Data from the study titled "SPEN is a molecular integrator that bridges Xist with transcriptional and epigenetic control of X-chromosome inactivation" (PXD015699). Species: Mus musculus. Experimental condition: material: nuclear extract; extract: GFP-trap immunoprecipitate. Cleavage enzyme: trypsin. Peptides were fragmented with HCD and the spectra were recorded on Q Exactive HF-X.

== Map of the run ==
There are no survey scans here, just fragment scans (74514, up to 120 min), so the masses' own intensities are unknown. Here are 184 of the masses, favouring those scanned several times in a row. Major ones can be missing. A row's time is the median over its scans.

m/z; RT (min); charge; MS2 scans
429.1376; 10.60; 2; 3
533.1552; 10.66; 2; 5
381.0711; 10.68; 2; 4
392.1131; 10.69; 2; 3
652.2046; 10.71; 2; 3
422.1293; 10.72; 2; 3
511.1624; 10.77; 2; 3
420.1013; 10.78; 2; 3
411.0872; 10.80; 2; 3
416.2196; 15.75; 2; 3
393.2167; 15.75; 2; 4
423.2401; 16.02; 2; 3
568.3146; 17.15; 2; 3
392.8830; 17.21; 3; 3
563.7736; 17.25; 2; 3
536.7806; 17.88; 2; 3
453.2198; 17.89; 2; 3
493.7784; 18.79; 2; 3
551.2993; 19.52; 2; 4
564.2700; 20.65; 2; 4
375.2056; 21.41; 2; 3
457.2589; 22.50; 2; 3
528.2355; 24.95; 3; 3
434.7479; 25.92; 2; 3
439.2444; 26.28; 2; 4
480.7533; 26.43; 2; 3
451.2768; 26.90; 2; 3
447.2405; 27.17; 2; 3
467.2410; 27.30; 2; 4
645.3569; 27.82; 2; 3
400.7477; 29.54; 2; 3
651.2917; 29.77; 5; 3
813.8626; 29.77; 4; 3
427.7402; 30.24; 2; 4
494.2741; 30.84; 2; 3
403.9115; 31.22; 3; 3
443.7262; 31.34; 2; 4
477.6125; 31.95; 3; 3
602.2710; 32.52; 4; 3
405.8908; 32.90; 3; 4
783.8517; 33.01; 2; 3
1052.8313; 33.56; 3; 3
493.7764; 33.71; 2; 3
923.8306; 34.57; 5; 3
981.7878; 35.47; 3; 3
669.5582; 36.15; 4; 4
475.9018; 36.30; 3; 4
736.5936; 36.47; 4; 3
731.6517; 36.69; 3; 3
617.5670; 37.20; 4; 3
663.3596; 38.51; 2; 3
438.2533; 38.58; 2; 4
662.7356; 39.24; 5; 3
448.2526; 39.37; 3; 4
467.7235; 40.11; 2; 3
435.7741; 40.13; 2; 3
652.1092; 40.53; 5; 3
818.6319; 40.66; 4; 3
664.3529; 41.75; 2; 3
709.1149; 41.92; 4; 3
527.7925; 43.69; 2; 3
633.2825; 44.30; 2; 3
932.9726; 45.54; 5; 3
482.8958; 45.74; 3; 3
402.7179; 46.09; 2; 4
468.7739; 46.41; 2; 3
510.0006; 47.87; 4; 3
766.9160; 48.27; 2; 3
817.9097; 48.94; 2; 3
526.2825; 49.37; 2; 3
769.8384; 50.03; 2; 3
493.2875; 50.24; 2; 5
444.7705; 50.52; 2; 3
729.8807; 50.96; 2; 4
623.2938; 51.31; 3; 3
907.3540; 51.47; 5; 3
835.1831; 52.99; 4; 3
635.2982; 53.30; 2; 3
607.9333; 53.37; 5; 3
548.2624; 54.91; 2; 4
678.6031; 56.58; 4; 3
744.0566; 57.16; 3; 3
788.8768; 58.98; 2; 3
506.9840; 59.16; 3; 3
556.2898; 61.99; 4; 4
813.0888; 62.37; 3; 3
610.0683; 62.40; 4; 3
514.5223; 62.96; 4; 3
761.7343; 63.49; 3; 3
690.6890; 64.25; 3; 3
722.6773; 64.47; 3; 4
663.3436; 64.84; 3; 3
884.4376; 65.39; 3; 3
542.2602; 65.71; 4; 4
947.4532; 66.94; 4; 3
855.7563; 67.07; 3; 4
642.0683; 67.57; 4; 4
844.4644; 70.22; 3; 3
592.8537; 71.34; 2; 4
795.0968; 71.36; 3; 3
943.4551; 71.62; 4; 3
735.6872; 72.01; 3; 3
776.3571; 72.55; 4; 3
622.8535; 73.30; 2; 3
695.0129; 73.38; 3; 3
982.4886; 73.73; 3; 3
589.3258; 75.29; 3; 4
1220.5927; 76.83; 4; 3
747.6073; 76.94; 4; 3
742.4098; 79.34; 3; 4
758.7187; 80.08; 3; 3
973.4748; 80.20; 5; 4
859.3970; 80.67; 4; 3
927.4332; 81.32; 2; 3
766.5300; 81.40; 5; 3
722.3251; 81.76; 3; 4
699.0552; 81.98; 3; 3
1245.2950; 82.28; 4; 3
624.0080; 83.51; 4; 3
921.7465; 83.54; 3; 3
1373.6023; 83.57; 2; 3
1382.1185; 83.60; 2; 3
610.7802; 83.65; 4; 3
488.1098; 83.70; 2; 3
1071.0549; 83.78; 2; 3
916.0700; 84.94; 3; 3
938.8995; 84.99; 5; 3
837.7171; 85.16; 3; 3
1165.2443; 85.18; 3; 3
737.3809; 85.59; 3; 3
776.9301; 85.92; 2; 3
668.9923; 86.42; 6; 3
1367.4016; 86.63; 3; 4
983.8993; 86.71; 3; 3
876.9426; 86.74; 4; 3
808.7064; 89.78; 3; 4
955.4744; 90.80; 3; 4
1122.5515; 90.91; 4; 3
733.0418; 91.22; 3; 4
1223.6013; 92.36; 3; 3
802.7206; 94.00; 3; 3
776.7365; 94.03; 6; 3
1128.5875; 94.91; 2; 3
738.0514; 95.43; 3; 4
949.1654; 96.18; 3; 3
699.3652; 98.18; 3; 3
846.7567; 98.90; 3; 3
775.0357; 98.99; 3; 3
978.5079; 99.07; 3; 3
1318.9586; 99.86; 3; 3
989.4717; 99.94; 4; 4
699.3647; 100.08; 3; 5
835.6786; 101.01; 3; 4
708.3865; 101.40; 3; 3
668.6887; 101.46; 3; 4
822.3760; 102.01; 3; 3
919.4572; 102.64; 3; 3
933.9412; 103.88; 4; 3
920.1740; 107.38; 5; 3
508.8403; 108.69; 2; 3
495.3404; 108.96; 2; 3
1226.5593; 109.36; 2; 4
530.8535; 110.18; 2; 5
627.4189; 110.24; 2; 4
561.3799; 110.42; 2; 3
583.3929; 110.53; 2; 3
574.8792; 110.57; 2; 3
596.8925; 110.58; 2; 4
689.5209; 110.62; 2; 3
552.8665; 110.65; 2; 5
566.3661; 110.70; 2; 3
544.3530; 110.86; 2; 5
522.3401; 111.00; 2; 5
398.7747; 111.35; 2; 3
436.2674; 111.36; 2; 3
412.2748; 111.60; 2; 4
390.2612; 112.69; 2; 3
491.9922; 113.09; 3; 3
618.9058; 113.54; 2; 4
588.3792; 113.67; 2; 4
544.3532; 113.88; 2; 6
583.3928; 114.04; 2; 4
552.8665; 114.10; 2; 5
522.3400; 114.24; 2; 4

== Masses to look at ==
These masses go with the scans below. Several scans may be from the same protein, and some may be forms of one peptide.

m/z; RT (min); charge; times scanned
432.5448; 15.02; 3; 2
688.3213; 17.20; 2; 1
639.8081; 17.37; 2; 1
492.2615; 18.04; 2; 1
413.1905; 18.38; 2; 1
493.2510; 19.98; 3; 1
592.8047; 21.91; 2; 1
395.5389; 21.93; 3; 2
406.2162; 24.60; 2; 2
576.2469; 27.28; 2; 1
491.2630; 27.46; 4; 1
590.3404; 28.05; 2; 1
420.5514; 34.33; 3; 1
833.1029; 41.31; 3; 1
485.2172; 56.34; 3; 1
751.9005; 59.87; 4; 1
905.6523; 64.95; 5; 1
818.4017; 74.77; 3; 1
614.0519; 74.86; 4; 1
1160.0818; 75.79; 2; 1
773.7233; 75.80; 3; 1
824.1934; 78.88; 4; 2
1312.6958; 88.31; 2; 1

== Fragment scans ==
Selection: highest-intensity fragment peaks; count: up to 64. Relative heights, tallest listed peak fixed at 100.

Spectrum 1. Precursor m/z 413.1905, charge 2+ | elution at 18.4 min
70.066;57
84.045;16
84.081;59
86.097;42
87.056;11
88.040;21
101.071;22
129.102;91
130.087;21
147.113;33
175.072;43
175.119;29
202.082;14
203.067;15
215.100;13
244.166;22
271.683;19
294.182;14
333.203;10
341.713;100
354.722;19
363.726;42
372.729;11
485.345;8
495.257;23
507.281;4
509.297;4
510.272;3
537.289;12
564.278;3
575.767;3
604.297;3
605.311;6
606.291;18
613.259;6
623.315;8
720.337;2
Annotation:
ion	m/z
y1 +K	147.113
y2 +F	294.182
y4 +SN	495.257
y5 +Q	623.315
b2 +DS	203.067
y1-18	129.102
y1-17	130.087
y5-18	605.311
y5-17	606.291
a1	88.040
a2	175.072
imm Q-17	84.045
imm K-17	84.081
imm N	87.056
imm Q	101.071
Proposed peptide: DSQSNFK [75%]
From: Probable JmjC domain-containing histone demethylation protein 2C (Jmjd1c, Q69ZK6), if the peptide is right

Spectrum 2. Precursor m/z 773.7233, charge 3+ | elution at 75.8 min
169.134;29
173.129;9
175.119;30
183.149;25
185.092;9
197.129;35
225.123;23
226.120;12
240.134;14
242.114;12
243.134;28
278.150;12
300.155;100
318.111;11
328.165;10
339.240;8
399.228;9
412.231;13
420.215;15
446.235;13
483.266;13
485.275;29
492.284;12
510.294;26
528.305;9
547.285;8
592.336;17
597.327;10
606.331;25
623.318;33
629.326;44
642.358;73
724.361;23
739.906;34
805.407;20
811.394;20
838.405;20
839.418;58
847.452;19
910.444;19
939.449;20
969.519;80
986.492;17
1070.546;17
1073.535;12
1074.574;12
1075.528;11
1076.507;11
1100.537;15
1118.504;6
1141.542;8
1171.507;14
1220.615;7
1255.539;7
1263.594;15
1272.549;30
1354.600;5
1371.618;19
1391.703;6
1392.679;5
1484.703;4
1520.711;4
Annotation:
ion	m/z
y5	446.235
y7 +PV	642.358
y10 +PVM	969.519
y15^2+	739.906
b11-18	1118.504
Proposed peptide: ESSYSSLSPPTLTPVMPVNAGGK [90%]
From: Probable JmjC domain-containing histone demethylation protein 2C (Jmjd1c, Q69ZK6)
Probably co-isolated: GPSIQQAEMGAAMDALEKYNFPQMAHQK, charge 4, m/z 773.62; its peaks: b3 242.114, y3 412.231, y4 483.266, b8 811.394, y7 839.418, y8 986.492, y9 1100.537, y10 1263.594

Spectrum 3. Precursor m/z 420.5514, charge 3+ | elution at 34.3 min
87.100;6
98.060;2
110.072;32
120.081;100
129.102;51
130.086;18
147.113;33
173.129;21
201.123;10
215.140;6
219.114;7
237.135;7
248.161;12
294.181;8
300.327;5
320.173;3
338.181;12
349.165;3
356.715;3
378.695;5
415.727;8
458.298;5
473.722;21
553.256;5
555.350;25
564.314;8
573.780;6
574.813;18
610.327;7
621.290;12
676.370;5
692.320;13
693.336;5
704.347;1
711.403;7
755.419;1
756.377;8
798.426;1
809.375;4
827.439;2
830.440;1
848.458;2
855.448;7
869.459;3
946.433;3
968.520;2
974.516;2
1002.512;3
Annotation:
ion	m/z
y1 +K	147.113
y2 +T	248.161
y4 +PL	458.298
y5 +P	555.350
y7 +SS[+79.9663]	809.375
y8 +H	946.433
y8^2+	473.722
y10^2+ +TV	573.780
b2 +IT	215.140
y1-18	129.102
y1-17	130.086
y7-98	711.403
y8-98	848.458
internal-TVH-18	320.173
internal-TVH	338.181
imm H	110.072
Proposed peptide: ITVHSS[+79.9663]PPLTK [90%]; ITVHS[+79.9663]SPPLTK [10%]
The fragments leave the site open.
From: Probable JmjC domain-containing histone demethylation protein 2C (Jmjd1c, Q69ZK6)

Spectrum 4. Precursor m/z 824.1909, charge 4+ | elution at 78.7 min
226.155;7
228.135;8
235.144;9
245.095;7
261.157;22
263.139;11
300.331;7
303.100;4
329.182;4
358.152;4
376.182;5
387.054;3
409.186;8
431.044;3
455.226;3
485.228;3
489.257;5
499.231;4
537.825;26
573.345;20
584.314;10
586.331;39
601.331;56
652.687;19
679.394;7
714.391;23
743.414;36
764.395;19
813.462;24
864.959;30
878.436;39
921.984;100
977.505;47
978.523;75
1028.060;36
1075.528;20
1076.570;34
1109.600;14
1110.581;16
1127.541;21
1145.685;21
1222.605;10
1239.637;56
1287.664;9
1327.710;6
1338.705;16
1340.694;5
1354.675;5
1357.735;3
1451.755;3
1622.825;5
Annotation:
ion	m/z
y2 +NK	261.157
y3 +D	376.182
y5 +PK	601.331
y6 +Y	764.395
y7 +N	878.436
y8 +V	977.505
y8^2+	489.257
y9 +V	1076.570
y10 +Y	1239.637
y11 +V	1338.705
b10^2+	537.825
b11 +A	1145.685
b11^2+	573.345
b15^2+	743.414
b17^2+ +WG	864.959
b18^2+ +N	921.984
b19^2+ +L	978.523
b19^3+	652.687
b20^2+ +V	1028.060
b21^2+ +Y	1109.600
y10-17	1222.605
internal-PK	226.155
internal-NL	228.135
internal-VY-28	235.144
internal-VY	263.139
internal-WGN	358.152
internal-PKDN	455.226
Proposed peptide: GVRLVEGILHAPDAGWGNLVYVVNYPKDNK [99%]
From: TAR DNA-binding protein 43 (Tardbp, Q921F2)

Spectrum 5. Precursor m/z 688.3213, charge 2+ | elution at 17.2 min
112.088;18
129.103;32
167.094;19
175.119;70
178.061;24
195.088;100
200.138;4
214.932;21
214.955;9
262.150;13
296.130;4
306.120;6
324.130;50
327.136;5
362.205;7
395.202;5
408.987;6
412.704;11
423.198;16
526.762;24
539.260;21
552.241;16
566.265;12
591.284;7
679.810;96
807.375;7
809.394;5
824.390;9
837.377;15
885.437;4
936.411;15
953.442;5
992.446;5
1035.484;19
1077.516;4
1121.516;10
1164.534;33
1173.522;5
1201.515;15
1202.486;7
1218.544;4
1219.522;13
Annotation:
ion	m/z
y1 +R	175.119
y2 +S	262.150
y4 +NY	539.260
y6 +RE	824.390
y6^2+	412.704
y7 +E	953.442
y8^2+ +V	526.762
y9^2+ +E	591.284
b2 +GH	195.088
b3 +E	324.130
b4 +V	423.198
b5 +E	552.241
b7 +RE	837.377
b10 +NYS	1201.515
y6-17	807.375
y7-17	936.411
y8-17	1035.484
y9-17	1164.534
b3-18	306.120
a2	167.094
a3	296.130
a4	395.202
a7	809.394
a10	1173.522
prec-17^2+	679.810
imm R-17	112.088
Proposed peptide: GHEVERENYSR [99%]
From: Probable JmjC domain-containing histone demethylation protein 2C (Jmjd1c, Q69ZK6)

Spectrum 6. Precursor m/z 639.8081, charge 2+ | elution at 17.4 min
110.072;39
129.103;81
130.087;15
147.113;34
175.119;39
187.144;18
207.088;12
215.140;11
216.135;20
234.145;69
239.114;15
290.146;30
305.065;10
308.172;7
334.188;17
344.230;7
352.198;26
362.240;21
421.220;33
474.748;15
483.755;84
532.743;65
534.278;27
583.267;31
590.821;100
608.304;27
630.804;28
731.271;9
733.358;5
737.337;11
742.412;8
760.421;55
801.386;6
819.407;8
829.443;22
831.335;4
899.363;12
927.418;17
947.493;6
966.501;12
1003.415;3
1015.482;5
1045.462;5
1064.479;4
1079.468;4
Annotation:
ion	m/z
y1 +K	147.113
y2 +S	234.145
y3 +K	362.240
y7	760.421
y8 +S[+79.9663]	927.418
y9 +H	1064.479
y9^2+	532.743
y10^2+ +T	583.267
b2 +IT	215.140
b3 +H	352.198
b6 +S[+79.9663]PD	731.271
y1-18	129.103
y1-17	130.087
y2-18	216.135
y3-18	344.230
y7-18	742.412
y8-98	829.443
y9-98	966.501
y9-98^2+	483.755
y10-98^2+	534.278
b3-18	334.188
b4-98	421.220
b8-98	819.407
b8-18	899.363
b9-98	947.493
a2	187.144
prec-98^2+	590.821
prec-18^2+	630.804
internal-TH	239.114
internal-HS[+79.9663]	305.065
imm H	110.072
Proposed peptide: ITHS[+79.9663]PDSVKSK [99%]
From: Probable JmjC domain-containing histone demethylation protein 2C (Jmjd1c, Q69ZK6)

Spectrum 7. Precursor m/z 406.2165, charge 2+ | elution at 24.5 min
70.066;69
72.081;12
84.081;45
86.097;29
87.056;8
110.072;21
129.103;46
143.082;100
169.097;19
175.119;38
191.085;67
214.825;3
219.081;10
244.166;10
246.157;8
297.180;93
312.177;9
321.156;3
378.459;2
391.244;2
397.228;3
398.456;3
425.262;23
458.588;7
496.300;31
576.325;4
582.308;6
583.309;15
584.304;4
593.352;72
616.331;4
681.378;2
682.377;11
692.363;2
Annotation:
ion	m/z
y1 +R	175.119
y2 +H	312.177
y3 +L	425.262
y4 +A	496.300
y5 +P	593.352
y5^2+	297.180
b2 +SM	219.081
y5-17	576.325
a2	191.085
internal-PA	169.097
imm P	70.066
imm L/I	86.097
imm H	110.072
Proposed peptide: SMPALHR [99%]
From: Probable JmjC domain-containing histone demethylation protein 2C (Jmjd1c, Q69ZK6)

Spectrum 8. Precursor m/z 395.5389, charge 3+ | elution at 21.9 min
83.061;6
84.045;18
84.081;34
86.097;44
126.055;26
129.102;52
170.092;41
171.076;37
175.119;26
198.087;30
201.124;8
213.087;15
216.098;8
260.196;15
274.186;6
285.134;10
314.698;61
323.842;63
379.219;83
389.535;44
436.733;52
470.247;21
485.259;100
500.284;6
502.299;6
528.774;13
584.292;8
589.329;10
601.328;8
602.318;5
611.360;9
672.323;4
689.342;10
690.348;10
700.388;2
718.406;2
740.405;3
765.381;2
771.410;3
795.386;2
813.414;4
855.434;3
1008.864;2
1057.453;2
Annotation:
ion	m/z
y1 +R	175.119
y5^2+	314.698
y6^2+ +E	379.219
y7^2+ +D	436.733
y8^2+ +P	485.259
y8^3+	323.842
y9^2+ +S	528.774
b2 +QS	216.098
y5-17	611.360
y6-17	740.405
y7-17	855.434
b2-18	198.087
prec-18^3+	389.535
internal-PD	213.087
imm E-18	84.045
imm L/I	86.097
Proposed peptide: QSPDEPLRSR [99%]
From: TAR DNA-binding protein 43 (Tardbp, Q921F2)

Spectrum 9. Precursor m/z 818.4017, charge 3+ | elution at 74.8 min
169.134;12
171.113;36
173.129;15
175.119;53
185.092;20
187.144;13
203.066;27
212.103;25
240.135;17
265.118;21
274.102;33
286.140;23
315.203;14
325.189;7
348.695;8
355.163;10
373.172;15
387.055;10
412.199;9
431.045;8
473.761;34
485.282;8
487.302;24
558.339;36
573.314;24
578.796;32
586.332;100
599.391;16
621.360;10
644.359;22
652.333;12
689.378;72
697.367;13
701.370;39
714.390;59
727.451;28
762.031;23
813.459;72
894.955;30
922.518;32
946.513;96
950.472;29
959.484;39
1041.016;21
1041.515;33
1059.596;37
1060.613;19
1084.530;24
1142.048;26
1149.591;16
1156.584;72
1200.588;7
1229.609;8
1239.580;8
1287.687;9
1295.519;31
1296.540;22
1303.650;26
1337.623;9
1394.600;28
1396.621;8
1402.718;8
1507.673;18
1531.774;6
Annotation:
ion	m/z
y1 +R	175.119
y4 +AQI	487.302
y5 +A	558.339
y6 +M	689.378
y8 +KE	946.513
y8^2+	473.761
y9 +I	1059.596
y11^2+ +EV	644.359
y13 +ED	1531.774
y15^2+ +EK	894.955
y16^2+ +E	959.484
y17^2+ +Y	1041.016
y18^2+ +S	1084.530
y19^2+ +D	1142.048
b2 +GL	171.113
b3 +D	286.140
b4 +S	373.172
b11	1295.519
b12 +V	1394.600
b13 +I	1507.673
y16-18^2+	950.472
b4-18	355.163
internal-DS	203.066
y17^2+ isotope	1041.515
Proposed peptide: GLDSYEEKEDEVIKEMAAQIR [99%]
From: Centrosomal AT-AC splicing factor (Cenatac, Q4VA36)

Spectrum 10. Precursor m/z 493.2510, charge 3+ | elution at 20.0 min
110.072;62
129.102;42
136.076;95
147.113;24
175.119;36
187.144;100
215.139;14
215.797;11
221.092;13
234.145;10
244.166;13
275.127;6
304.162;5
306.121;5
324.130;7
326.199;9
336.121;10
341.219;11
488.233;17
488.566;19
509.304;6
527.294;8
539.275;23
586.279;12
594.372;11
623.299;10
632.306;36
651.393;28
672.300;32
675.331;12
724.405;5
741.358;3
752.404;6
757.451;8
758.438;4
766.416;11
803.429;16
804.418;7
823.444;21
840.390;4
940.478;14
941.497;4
Annotation:
ion	m/z
y1 +R	175.119
y2 +E	304.162
y7	940.478
y8^2+ +H	539.275
y10^2+ +AD	632.306
b2 +TL	215.139
b6	675.331
y10-18^2+	623.299
a2	187.144
internal-HH	275.127
internal-ADH	324.130
imm H	110.072
Proposed peptide: TLADHHKEELER [99%]
From: Probable JmjC domain-containing histone demethylation protein 2C (Jmjd1c, Q69ZK6)
Probably co-isolated: YGDGPRPPK, charge 2, m/z 493.76; its peaks: y1 147.113, b2 221.092, y2 244.166, b3 336.121, y3 341.219, y5 594.372, y6 651.393, y7 766.416, y8 823.444

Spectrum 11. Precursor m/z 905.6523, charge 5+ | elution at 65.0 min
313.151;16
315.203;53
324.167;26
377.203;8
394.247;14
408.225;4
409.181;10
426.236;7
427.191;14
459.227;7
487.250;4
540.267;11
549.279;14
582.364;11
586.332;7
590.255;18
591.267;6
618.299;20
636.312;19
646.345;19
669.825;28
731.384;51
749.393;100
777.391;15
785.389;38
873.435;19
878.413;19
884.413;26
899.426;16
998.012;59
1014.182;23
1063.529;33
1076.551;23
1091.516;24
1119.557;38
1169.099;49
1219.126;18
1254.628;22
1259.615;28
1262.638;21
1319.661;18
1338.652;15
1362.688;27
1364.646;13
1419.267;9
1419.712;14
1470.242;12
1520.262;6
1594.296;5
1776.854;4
Annotation:
ion	m/z
y3 +TEK	377.203
y4 +Y	540.267
y17^2+	998.012
y19^2+ +NE	1119.557
y20^2+ +V	1169.099
y27^2+	1520.262
b3 +HSV	324.167
b5 +PQ	549.279
b6 +S	636.312
b7 +L	749.393
b12	1338.652
b12^2+	669.825
b6-18	618.299
b7-18	731.384
internal-PQS	313.151
internal-PQSL	426.236
internal-PQSN	427.191
internal-PQSNY	590.255
Proposed peptide: HSVPQSLPQSNYFTTLSNSVVNEPPRSYPSKEVSNIYTEK [90%]
From: Probable JmjC domain-containing histone demethylation protein 2C (Jmjd1c, Q69ZK6)

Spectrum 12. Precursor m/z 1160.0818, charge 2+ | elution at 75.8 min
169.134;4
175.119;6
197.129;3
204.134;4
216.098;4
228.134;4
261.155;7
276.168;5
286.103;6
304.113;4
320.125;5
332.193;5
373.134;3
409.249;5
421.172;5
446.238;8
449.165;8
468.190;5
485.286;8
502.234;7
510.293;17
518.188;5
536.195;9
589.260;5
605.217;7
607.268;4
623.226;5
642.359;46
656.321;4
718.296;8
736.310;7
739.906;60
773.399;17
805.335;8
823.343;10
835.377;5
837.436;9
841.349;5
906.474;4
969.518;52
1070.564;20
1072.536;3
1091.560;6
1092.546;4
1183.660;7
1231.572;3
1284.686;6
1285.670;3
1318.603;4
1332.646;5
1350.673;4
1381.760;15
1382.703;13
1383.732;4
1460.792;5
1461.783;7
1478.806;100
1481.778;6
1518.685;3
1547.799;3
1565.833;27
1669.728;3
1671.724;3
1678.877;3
Same neutral mass as scan 2, at another charge and at about the same time. Shared peaks include that scan's y5, y7, y10 and y15^2+.
Annotation:
ion	m/z
y2 +GK	204.134
y3 +G	261.155
y4 +A	332.193
y5 +N	446.238
y7 +PV	642.359
y8 +M	773.399
y10 +PV	969.518
y11 +T	1070.564
y12 +L	1183.660
y13 +T	1284.686
y14 +P	1381.760
y15 +P	1478.806
y15^2+	739.906
y16 +S	1565.833
b3 +ESS	304.113
b8	841.349
y15-18	1460.792
y15-17	1461.783
b3-18	286.103
b4-18	449.165
b5-18	536.195
b6-18	623.226
b7-18	736.310
b8-18	823.343
b12-18	1231.572
internal-PV-28	169.134
internal-PV	197.129
internal-PPTLT	510.293
Proposed peptide: ESSYSSLSPPTLTPVMPVNAGGK [99%]
From: Probable JmjC domain-containing histone demethylation protein 2C (Jmjd1c, Q69ZK6)

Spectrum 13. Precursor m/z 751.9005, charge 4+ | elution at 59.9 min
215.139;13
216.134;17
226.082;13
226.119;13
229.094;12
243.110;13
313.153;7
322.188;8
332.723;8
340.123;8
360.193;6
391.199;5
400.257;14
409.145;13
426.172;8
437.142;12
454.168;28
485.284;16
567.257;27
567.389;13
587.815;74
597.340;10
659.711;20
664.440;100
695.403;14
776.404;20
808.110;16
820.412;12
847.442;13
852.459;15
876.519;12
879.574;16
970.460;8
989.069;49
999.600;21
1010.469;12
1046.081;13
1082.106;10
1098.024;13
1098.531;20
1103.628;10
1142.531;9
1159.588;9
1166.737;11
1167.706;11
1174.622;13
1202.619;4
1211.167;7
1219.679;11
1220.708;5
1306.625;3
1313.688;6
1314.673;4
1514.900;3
Annotation:
ion	m/z
y5	567.389
y6 +P	664.440
y6^2+	332.723
y8 +SK	879.574
y11 +SSL	1166.737
y16^2+	876.519
y18^2+ +PQ	989.069
y18^3+	659.711
y19^2+ +N	1046.081
y23^2+	1211.167
b2 +QN	243.110
b2-17	226.082
b3-17	340.123
b4-17	454.168
b5-17	567.257
b10-18	1010.469
b21-18^2+	1098.024
b21-17^2+	1098.531
internal-SK	216.134
internal-PQ	226.119
internal-NN	229.094
Proposed peptide: QNNNLSATANPQTHSFISSLSKPPPLIK [90%]
From: Probable JmjC domain-containing histone demethylation protein 2C (Jmjd1c, Q69ZK6)

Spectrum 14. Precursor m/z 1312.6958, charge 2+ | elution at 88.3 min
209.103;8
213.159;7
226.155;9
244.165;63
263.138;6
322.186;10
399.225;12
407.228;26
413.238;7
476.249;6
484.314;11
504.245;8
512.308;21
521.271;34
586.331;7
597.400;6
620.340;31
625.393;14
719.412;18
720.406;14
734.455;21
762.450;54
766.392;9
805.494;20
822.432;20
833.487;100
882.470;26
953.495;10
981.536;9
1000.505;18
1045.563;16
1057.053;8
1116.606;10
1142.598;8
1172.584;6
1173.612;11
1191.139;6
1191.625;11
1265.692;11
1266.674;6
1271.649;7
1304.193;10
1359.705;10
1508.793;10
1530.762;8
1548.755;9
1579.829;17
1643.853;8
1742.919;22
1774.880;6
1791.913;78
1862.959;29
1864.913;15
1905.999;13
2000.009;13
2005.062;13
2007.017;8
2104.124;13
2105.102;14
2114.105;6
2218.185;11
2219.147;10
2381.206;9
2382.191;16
Annotation:
ion	m/z
y2 +PK	244.165
y3 +Y	407.228
y4 +N	521.271
y5 +V	620.340
y6 +V	719.412
y7 +Y	882.470
y8 +V	981.536
y11 +GNL	1265.692
y13 +GW	1508.793
y14 +A	1579.829
y16 +PD	1791.913
y17 +A	1862.959
y18 +H	2000.009
y18^2+	1000.505
y19^2+ +L	1057.053
b2 +LV	213.159
b4 +EG	399.225
b5 +I	512.308
b6 +L	625.393
b7 +H	762.450
b8 +A	833.487
b10 +PD	1045.563
b11 +A	1116.606
b12 +G	1173.612
b13 +W	1359.705
b15 +GN	1530.762
b16 +L	1643.853
b16^2+	822.432
b17 +V	1742.919
b18 +Y	1905.999
b18^2+	953.495
b19 +V	2005.062
b20 +V	2104.124
b21 +N	2218.185
b22 +Y	2381.206
y2-18	226.155
y4-17	504.245
y10-17	1191.625
y16-17	1774.880
a5	484.314
a6	597.400
a7	734.455
a8	805.494
prec-17^2+	1304.193
internal-HA	209.103
internal-VY	263.138
internal-LHA	322.186
internal-EGIL	413.238
internal-YVVN	476.249
b22 isotope	2382.191
Proposed peptide: LVEGILHAPDAGWGNLVYVVNYPK [99%]
From: TAR DNA-binding protein 43 (Tardbp, Q921F2)

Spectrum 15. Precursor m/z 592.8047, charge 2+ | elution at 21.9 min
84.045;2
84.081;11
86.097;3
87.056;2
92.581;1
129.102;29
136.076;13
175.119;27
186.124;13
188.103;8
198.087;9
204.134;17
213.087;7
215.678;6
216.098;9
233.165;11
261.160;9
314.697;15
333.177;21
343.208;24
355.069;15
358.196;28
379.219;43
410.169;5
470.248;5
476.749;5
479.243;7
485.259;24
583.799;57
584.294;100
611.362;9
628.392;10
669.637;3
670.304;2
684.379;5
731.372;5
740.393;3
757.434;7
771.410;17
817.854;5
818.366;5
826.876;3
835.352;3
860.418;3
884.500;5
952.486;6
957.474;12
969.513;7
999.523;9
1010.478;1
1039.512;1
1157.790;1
Same neutral mass as scan 8, in a different charge state and at about the same time. The peaks in common include scan 8's b2, y1, y5^2+, y6^2+ and y8^2+.
Annotation:
ion	m/z
y1 +R	175.119
y5	628.392
y5^2+	314.697
y6 +E	757.434
y6^2+	379.219
y8 +PD	969.513
y8^2+	485.259
b2 +QS	216.098
b9	1010.478
y5-17	611.362
y6-17	740.393
y8-17	952.486
y8-17^2+	476.749
y9-17	1039.512
b2-18	198.087
b4-18	410.169
a2	188.103
prec-18^2+	583.799
prec-17^2+	584.294
internal-PD	213.087
imm E-18	84.045
imm L/I	86.097
Proposed peptide: QSPDEPLRSR [90%]
From: TAR DNA-binding protein 43 (Tardbp, Q921F2)

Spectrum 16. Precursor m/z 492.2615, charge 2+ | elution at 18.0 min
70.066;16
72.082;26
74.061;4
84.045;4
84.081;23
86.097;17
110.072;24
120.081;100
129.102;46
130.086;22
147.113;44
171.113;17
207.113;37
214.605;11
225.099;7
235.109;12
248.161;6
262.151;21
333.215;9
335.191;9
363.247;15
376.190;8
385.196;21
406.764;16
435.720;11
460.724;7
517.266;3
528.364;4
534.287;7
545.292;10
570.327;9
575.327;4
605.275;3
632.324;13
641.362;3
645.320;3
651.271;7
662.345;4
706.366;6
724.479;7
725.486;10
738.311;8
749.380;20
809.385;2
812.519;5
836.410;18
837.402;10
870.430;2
Compared with scan 6, the neutral mass is about 295.09 Da lighter. The peaks in common include scan 6's y1. Shifted by that mass, divided by the ion's charge: that scan's y8 to 632.324 (y6 here), y9^2+ to 385.196 (y7^2+ here), y10^2+ to 435.720 (y8^2+ here).
Annotation:
ion	m/z
y1 +K	147.113
y3 +SV	333.215
y5 +PD	545.292
y6 +S	632.324
y7^2+ +H	385.196
y8 +T	870.430
y8^2+	435.720
b8	837.402
y1-18	129.102
y1-17	130.086
y7-18^2+	376.190
imm P	70.066
imm V	72.082
imm T	74.061
imm K-17	84.081
imm L/I	86.097
imm H	110.072
Proposed peptide: ITHSPDSVK [99%]
From: Probable JmjC domain-containing histone demethylation protein 2C (Jmjd1c, Q69ZK6)
Probably co-isolated: FSSQQASTK, charge 2, m/z 492.24; its peaks: b2 235.109, y2 248.161, y3 335.191, y5 534.287, y6 662.345, y7 749.380, y8 836.410

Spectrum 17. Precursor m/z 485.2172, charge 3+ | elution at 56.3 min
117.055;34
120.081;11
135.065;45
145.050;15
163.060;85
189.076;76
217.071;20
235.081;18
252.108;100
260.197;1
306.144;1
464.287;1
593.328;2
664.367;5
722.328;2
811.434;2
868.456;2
Annotation:
ion	m/z
y5	722.328
Proposed peptide: NSSDQSLTEMWR [60%]
From: Probable JmjC domain-containing histone demethylation protein 2C (Jmjd1c, Q69ZK6), if the peptide is right

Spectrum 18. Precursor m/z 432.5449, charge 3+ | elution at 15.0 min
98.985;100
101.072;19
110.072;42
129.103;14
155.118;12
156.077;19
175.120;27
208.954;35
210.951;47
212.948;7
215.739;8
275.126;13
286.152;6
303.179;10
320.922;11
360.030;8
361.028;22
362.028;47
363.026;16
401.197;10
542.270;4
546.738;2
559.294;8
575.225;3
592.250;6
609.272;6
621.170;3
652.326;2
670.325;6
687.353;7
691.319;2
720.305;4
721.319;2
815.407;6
Annotation:
ion	m/z
y1 +R	175.120
y2 +Q	303.179
y4 +QQ	559.294
y5 +Q	687.353
y6 +Q	815.407
b5	609.272
y2-17	286.152
y4-17	542.270
y5-17	670.325
b5-17	592.250
b6-17	720.305
a1	101.072
imm H	110.072
Proposed peptide: QNTHQQQQQR [99%]
From: Probable JmjC domain-containing histone demethylation protein 2C (Jmjd1c, Q69ZK6)

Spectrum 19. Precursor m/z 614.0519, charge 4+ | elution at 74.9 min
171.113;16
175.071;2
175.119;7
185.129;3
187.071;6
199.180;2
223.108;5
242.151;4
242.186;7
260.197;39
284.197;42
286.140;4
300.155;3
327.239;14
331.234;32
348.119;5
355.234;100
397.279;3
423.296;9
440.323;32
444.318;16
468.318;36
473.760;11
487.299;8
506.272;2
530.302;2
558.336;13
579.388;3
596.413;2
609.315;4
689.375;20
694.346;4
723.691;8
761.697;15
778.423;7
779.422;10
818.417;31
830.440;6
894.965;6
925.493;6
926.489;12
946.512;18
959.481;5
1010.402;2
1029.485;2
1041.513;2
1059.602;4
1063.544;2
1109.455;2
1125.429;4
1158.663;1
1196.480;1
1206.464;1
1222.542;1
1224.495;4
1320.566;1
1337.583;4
Same neutral mass as scan 9, in a different charge state and at about the same time. The peaks in common include that scan's y4, y5, y6, y8, y8^2+, y9, y15^2+ and y16^2+.
Annotation:
ion	m/z
y1 +R	175.119
y4 +AQI	487.299
y5 +A	558.336
y6 +M	689.375
y7 +E	818.417
y8 +K	946.512
y8^2+	473.760
y9 +I	1059.602
y9^2+	530.302
y10 +V	1158.663
y14^2+	830.440
y15^2+ +E	894.965
y16^2+ +E	959.481
y17^3+ +Y	694.346
y19^3+ +DS	761.697
b2 +GL	171.113
b3 +D	286.140
Proposed peptide: GLDSYEEKEDEVIKEMAAQIR [99%]
From: Centrosomal AT-AC splicing factor (Cenatac, Q4VA36)

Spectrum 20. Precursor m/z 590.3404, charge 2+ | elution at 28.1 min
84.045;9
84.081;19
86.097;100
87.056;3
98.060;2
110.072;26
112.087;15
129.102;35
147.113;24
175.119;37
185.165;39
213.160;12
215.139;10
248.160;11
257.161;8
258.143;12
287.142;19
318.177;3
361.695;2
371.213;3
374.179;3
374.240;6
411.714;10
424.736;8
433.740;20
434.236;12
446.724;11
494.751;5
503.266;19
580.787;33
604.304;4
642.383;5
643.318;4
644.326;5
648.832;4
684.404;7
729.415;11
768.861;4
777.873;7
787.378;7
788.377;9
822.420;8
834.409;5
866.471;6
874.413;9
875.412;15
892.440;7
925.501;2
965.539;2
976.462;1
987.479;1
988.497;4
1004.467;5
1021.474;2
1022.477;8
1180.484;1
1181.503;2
Against scan 3, the neutral mass is about 79.97 Da lighter. The peaks in common include scan 3's b2, y1 and y2. Moved by the same mass, divided by the ion's charge: that scan's y7 to 729.415, y8 to 866.471, y8^2+ to 433.740.
Annotation:
ion	m/z
y1 +K	147.113
y2 +T	248.160
y6	642.383
y7 +S	729.415
y8 +H	866.471
y8^2+	433.740
y9 +V	965.539
b2 +IT	215.139
b7^2+	361.695
y1-18	129.102
y8-18^2+	424.736
imm K-17	84.081
imm L/I	86.097
imm H	110.072
Proposed peptide: ITVHSSPPLTK [99%]
From: Probable JmjC domain-containing histone demethylation protein 2C (Jmjd1c, Q69ZK6)

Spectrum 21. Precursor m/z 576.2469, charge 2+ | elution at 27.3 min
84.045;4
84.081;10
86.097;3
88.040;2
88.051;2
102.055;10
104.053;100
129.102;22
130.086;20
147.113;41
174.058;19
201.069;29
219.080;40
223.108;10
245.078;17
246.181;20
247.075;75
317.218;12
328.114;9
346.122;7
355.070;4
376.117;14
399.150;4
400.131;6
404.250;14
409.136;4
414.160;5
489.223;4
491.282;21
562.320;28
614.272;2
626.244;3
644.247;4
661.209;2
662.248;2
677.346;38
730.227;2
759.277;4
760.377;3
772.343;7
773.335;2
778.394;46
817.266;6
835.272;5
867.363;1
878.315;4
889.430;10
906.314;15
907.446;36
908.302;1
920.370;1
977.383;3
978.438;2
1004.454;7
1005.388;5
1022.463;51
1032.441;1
Annotation:
ion	m/z
y1 +K	147.113
y2 +V	246.181
y3 +A	317.218
y4 +S	404.250
y5 +S	491.282
y6 +A	562.320
y7 +D	677.346
y8 +T	778.394
y10 +D[-18.0106]E	1004.454
b6	661.209
b8 +SS	835.272
b9 +A	906.314
b10 +V	1005.388
y1-18	129.102
y1-17	130.086
y8-18	760.377
y9-18	889.430
b8-18	817.266
a9	878.315
a10	977.383
internal-D[-18.0106]ET	328.114
internal-ETD	346.122
imm E-18	84.045
imm K-17	84.081
imm D	88.040
imm E	102.055
imm M	104.053
Proposed peptide: M[+15.9949]D[-18.0106]ETDASSAVK [85%]
From: TAR DNA-binding protein 43 (Tardbp, Q921F2)

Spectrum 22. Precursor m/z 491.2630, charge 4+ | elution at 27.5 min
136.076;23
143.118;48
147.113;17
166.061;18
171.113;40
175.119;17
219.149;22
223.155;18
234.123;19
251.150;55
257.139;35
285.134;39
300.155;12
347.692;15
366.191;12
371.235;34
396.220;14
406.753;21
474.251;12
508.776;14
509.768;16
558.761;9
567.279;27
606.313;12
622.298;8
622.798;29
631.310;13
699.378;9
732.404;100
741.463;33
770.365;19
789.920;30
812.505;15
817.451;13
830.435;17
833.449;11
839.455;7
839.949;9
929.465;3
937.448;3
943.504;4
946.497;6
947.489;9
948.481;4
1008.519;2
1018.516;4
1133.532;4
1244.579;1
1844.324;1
Annotation:
ion	m/z
y1 +K	147.113
y7	817.451
y8 +E	946.497
y14^2+	789.920
y15^2+ +V	839.455
b2 +HF	285.134
b6^2+	347.692
b7^2+ +P	396.220
b9^2+ +PQ	508.776
y6-17	699.378
y8-17	929.465
b3-18	366.191
a2	257.139
Proposed peptide: HFVGPRPPQETGERLNK [90%]
From: Probable JmjC domain-containing histone demethylation protein 2C (Jmjd1c, Q69ZK6)

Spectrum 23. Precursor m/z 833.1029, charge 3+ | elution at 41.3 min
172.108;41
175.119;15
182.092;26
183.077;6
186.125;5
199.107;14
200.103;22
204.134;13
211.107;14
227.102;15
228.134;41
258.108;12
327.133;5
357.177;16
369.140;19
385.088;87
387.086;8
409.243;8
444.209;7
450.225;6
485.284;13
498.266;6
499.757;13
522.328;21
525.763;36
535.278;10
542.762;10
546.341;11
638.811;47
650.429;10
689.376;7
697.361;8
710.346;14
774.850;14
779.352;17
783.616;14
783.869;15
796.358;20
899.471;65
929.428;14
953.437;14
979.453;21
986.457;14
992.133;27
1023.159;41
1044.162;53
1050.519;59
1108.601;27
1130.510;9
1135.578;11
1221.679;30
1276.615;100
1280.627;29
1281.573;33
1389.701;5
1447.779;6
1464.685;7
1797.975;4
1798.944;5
Annotation:
ion	m/z
y6	710.346
y9 +PKD	1050.519
y9^2+	525.763
y11 +PE	1276.615
y11^2+	638.811
y12 +I	1389.701
y16^2+	899.471
y20^2+	1135.578
b2 +VQ	228.134
b3 +E	357.177
b4 +S	444.209
b9^2+	498.266
b10 +L	1108.601
b11 +I	1221.679
b13 +PE	1447.779
b2-17	211.107
internal-PPTL	409.243
internal-PPTLI	522.328
Proposed peptide: VQESQKPPTLIPEPKDSQSNFK [90%]
From: Probable JmjC domain-containing histone demethylation protein 2C (Jmjd1c, Q69ZK6)

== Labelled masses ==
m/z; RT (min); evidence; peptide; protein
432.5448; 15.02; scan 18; QNTHQQQQQR; Jmjd1c
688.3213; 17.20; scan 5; GHEVERENYSR; Jmjd1c
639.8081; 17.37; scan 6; ITHS[+79.9663]PDSVKSK; Jmjd1c
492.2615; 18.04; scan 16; ITHSPDSVK; Jmjd1c
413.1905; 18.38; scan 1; DSQSNFK (uncertain); Jmjd1c, if the peptide is right
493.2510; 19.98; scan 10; TLADHHKEELER; Jmjd1c
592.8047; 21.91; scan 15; QSPDEPLRSR; Tardbp
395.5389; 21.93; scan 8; QSPDEPLRSR; Tardbp
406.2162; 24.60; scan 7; SMPALHR; Jmjd1c
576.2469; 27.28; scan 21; M[+15.9949]D[-18.0106]ETDASSAVK; Tardbp
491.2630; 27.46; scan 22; HFVGPRPPQETGERLNK; Jmjd1c
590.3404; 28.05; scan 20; ITVHSSPPLTK; Jmjd1c
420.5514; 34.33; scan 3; ITVHSS[+79.9663]PPLTK (site uncertain); Jmjd1c
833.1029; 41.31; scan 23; VQESQKPPTLIPEPKDSQSNFK; Jmjd1c
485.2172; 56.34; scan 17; NSSDQSLTEMWR (uncertain); Jmjd1c, if the peptide is right
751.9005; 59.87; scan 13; QNNNLSATANPQTHSFISSLSKPPPLIK; Jmjd1c
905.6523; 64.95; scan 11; HSVPQSLPQSNYFTTLSNSVVNEPPRSYPSKEVSNIYTEK; Jmjd1c
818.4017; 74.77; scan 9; GLDSYEEKEDEVIKEMAAQIR; Cenatac
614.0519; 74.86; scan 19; GLDSYEEKEDEVIKEMAAQIR; Cenatac
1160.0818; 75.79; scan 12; ESSYSSLSPPTLTPVMPVNAGGK; Jmjd1c
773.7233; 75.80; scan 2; ESSYSSLSPPTLTPVMPVNAGGK; Jmjd1c
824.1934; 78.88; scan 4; GVRLVEGILHAPDAGWGNLVYVVNYPKDNK; Tardbp
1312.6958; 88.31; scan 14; LVEGILHAPDAGWGNLVYVVNYPK; Tardbp

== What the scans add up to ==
- Scans 2, 3, 5, 6, 7, 10, 11, 12, 13, 16, 18, 20, 22 and 23: 12 peptides of Probable JmjC domain-containing histone demethylation protein 2C (Jmjd1c, Q69ZK6). These scans cover residues 116-125, 468-478, 757-779, 814-830, 854-864, 895-962, 1010-1016 and 1032-1076 of its 2350 residues. Scans 1 and 17 may belong here too.
- Scans 4, 8, 14, 15 and 21: 4 peptides of TAR DNA-binding protein 43 (Tardbp, Q921F2). These scans cover residues 53-82, 85-95 and 182-191 of its 414 residues.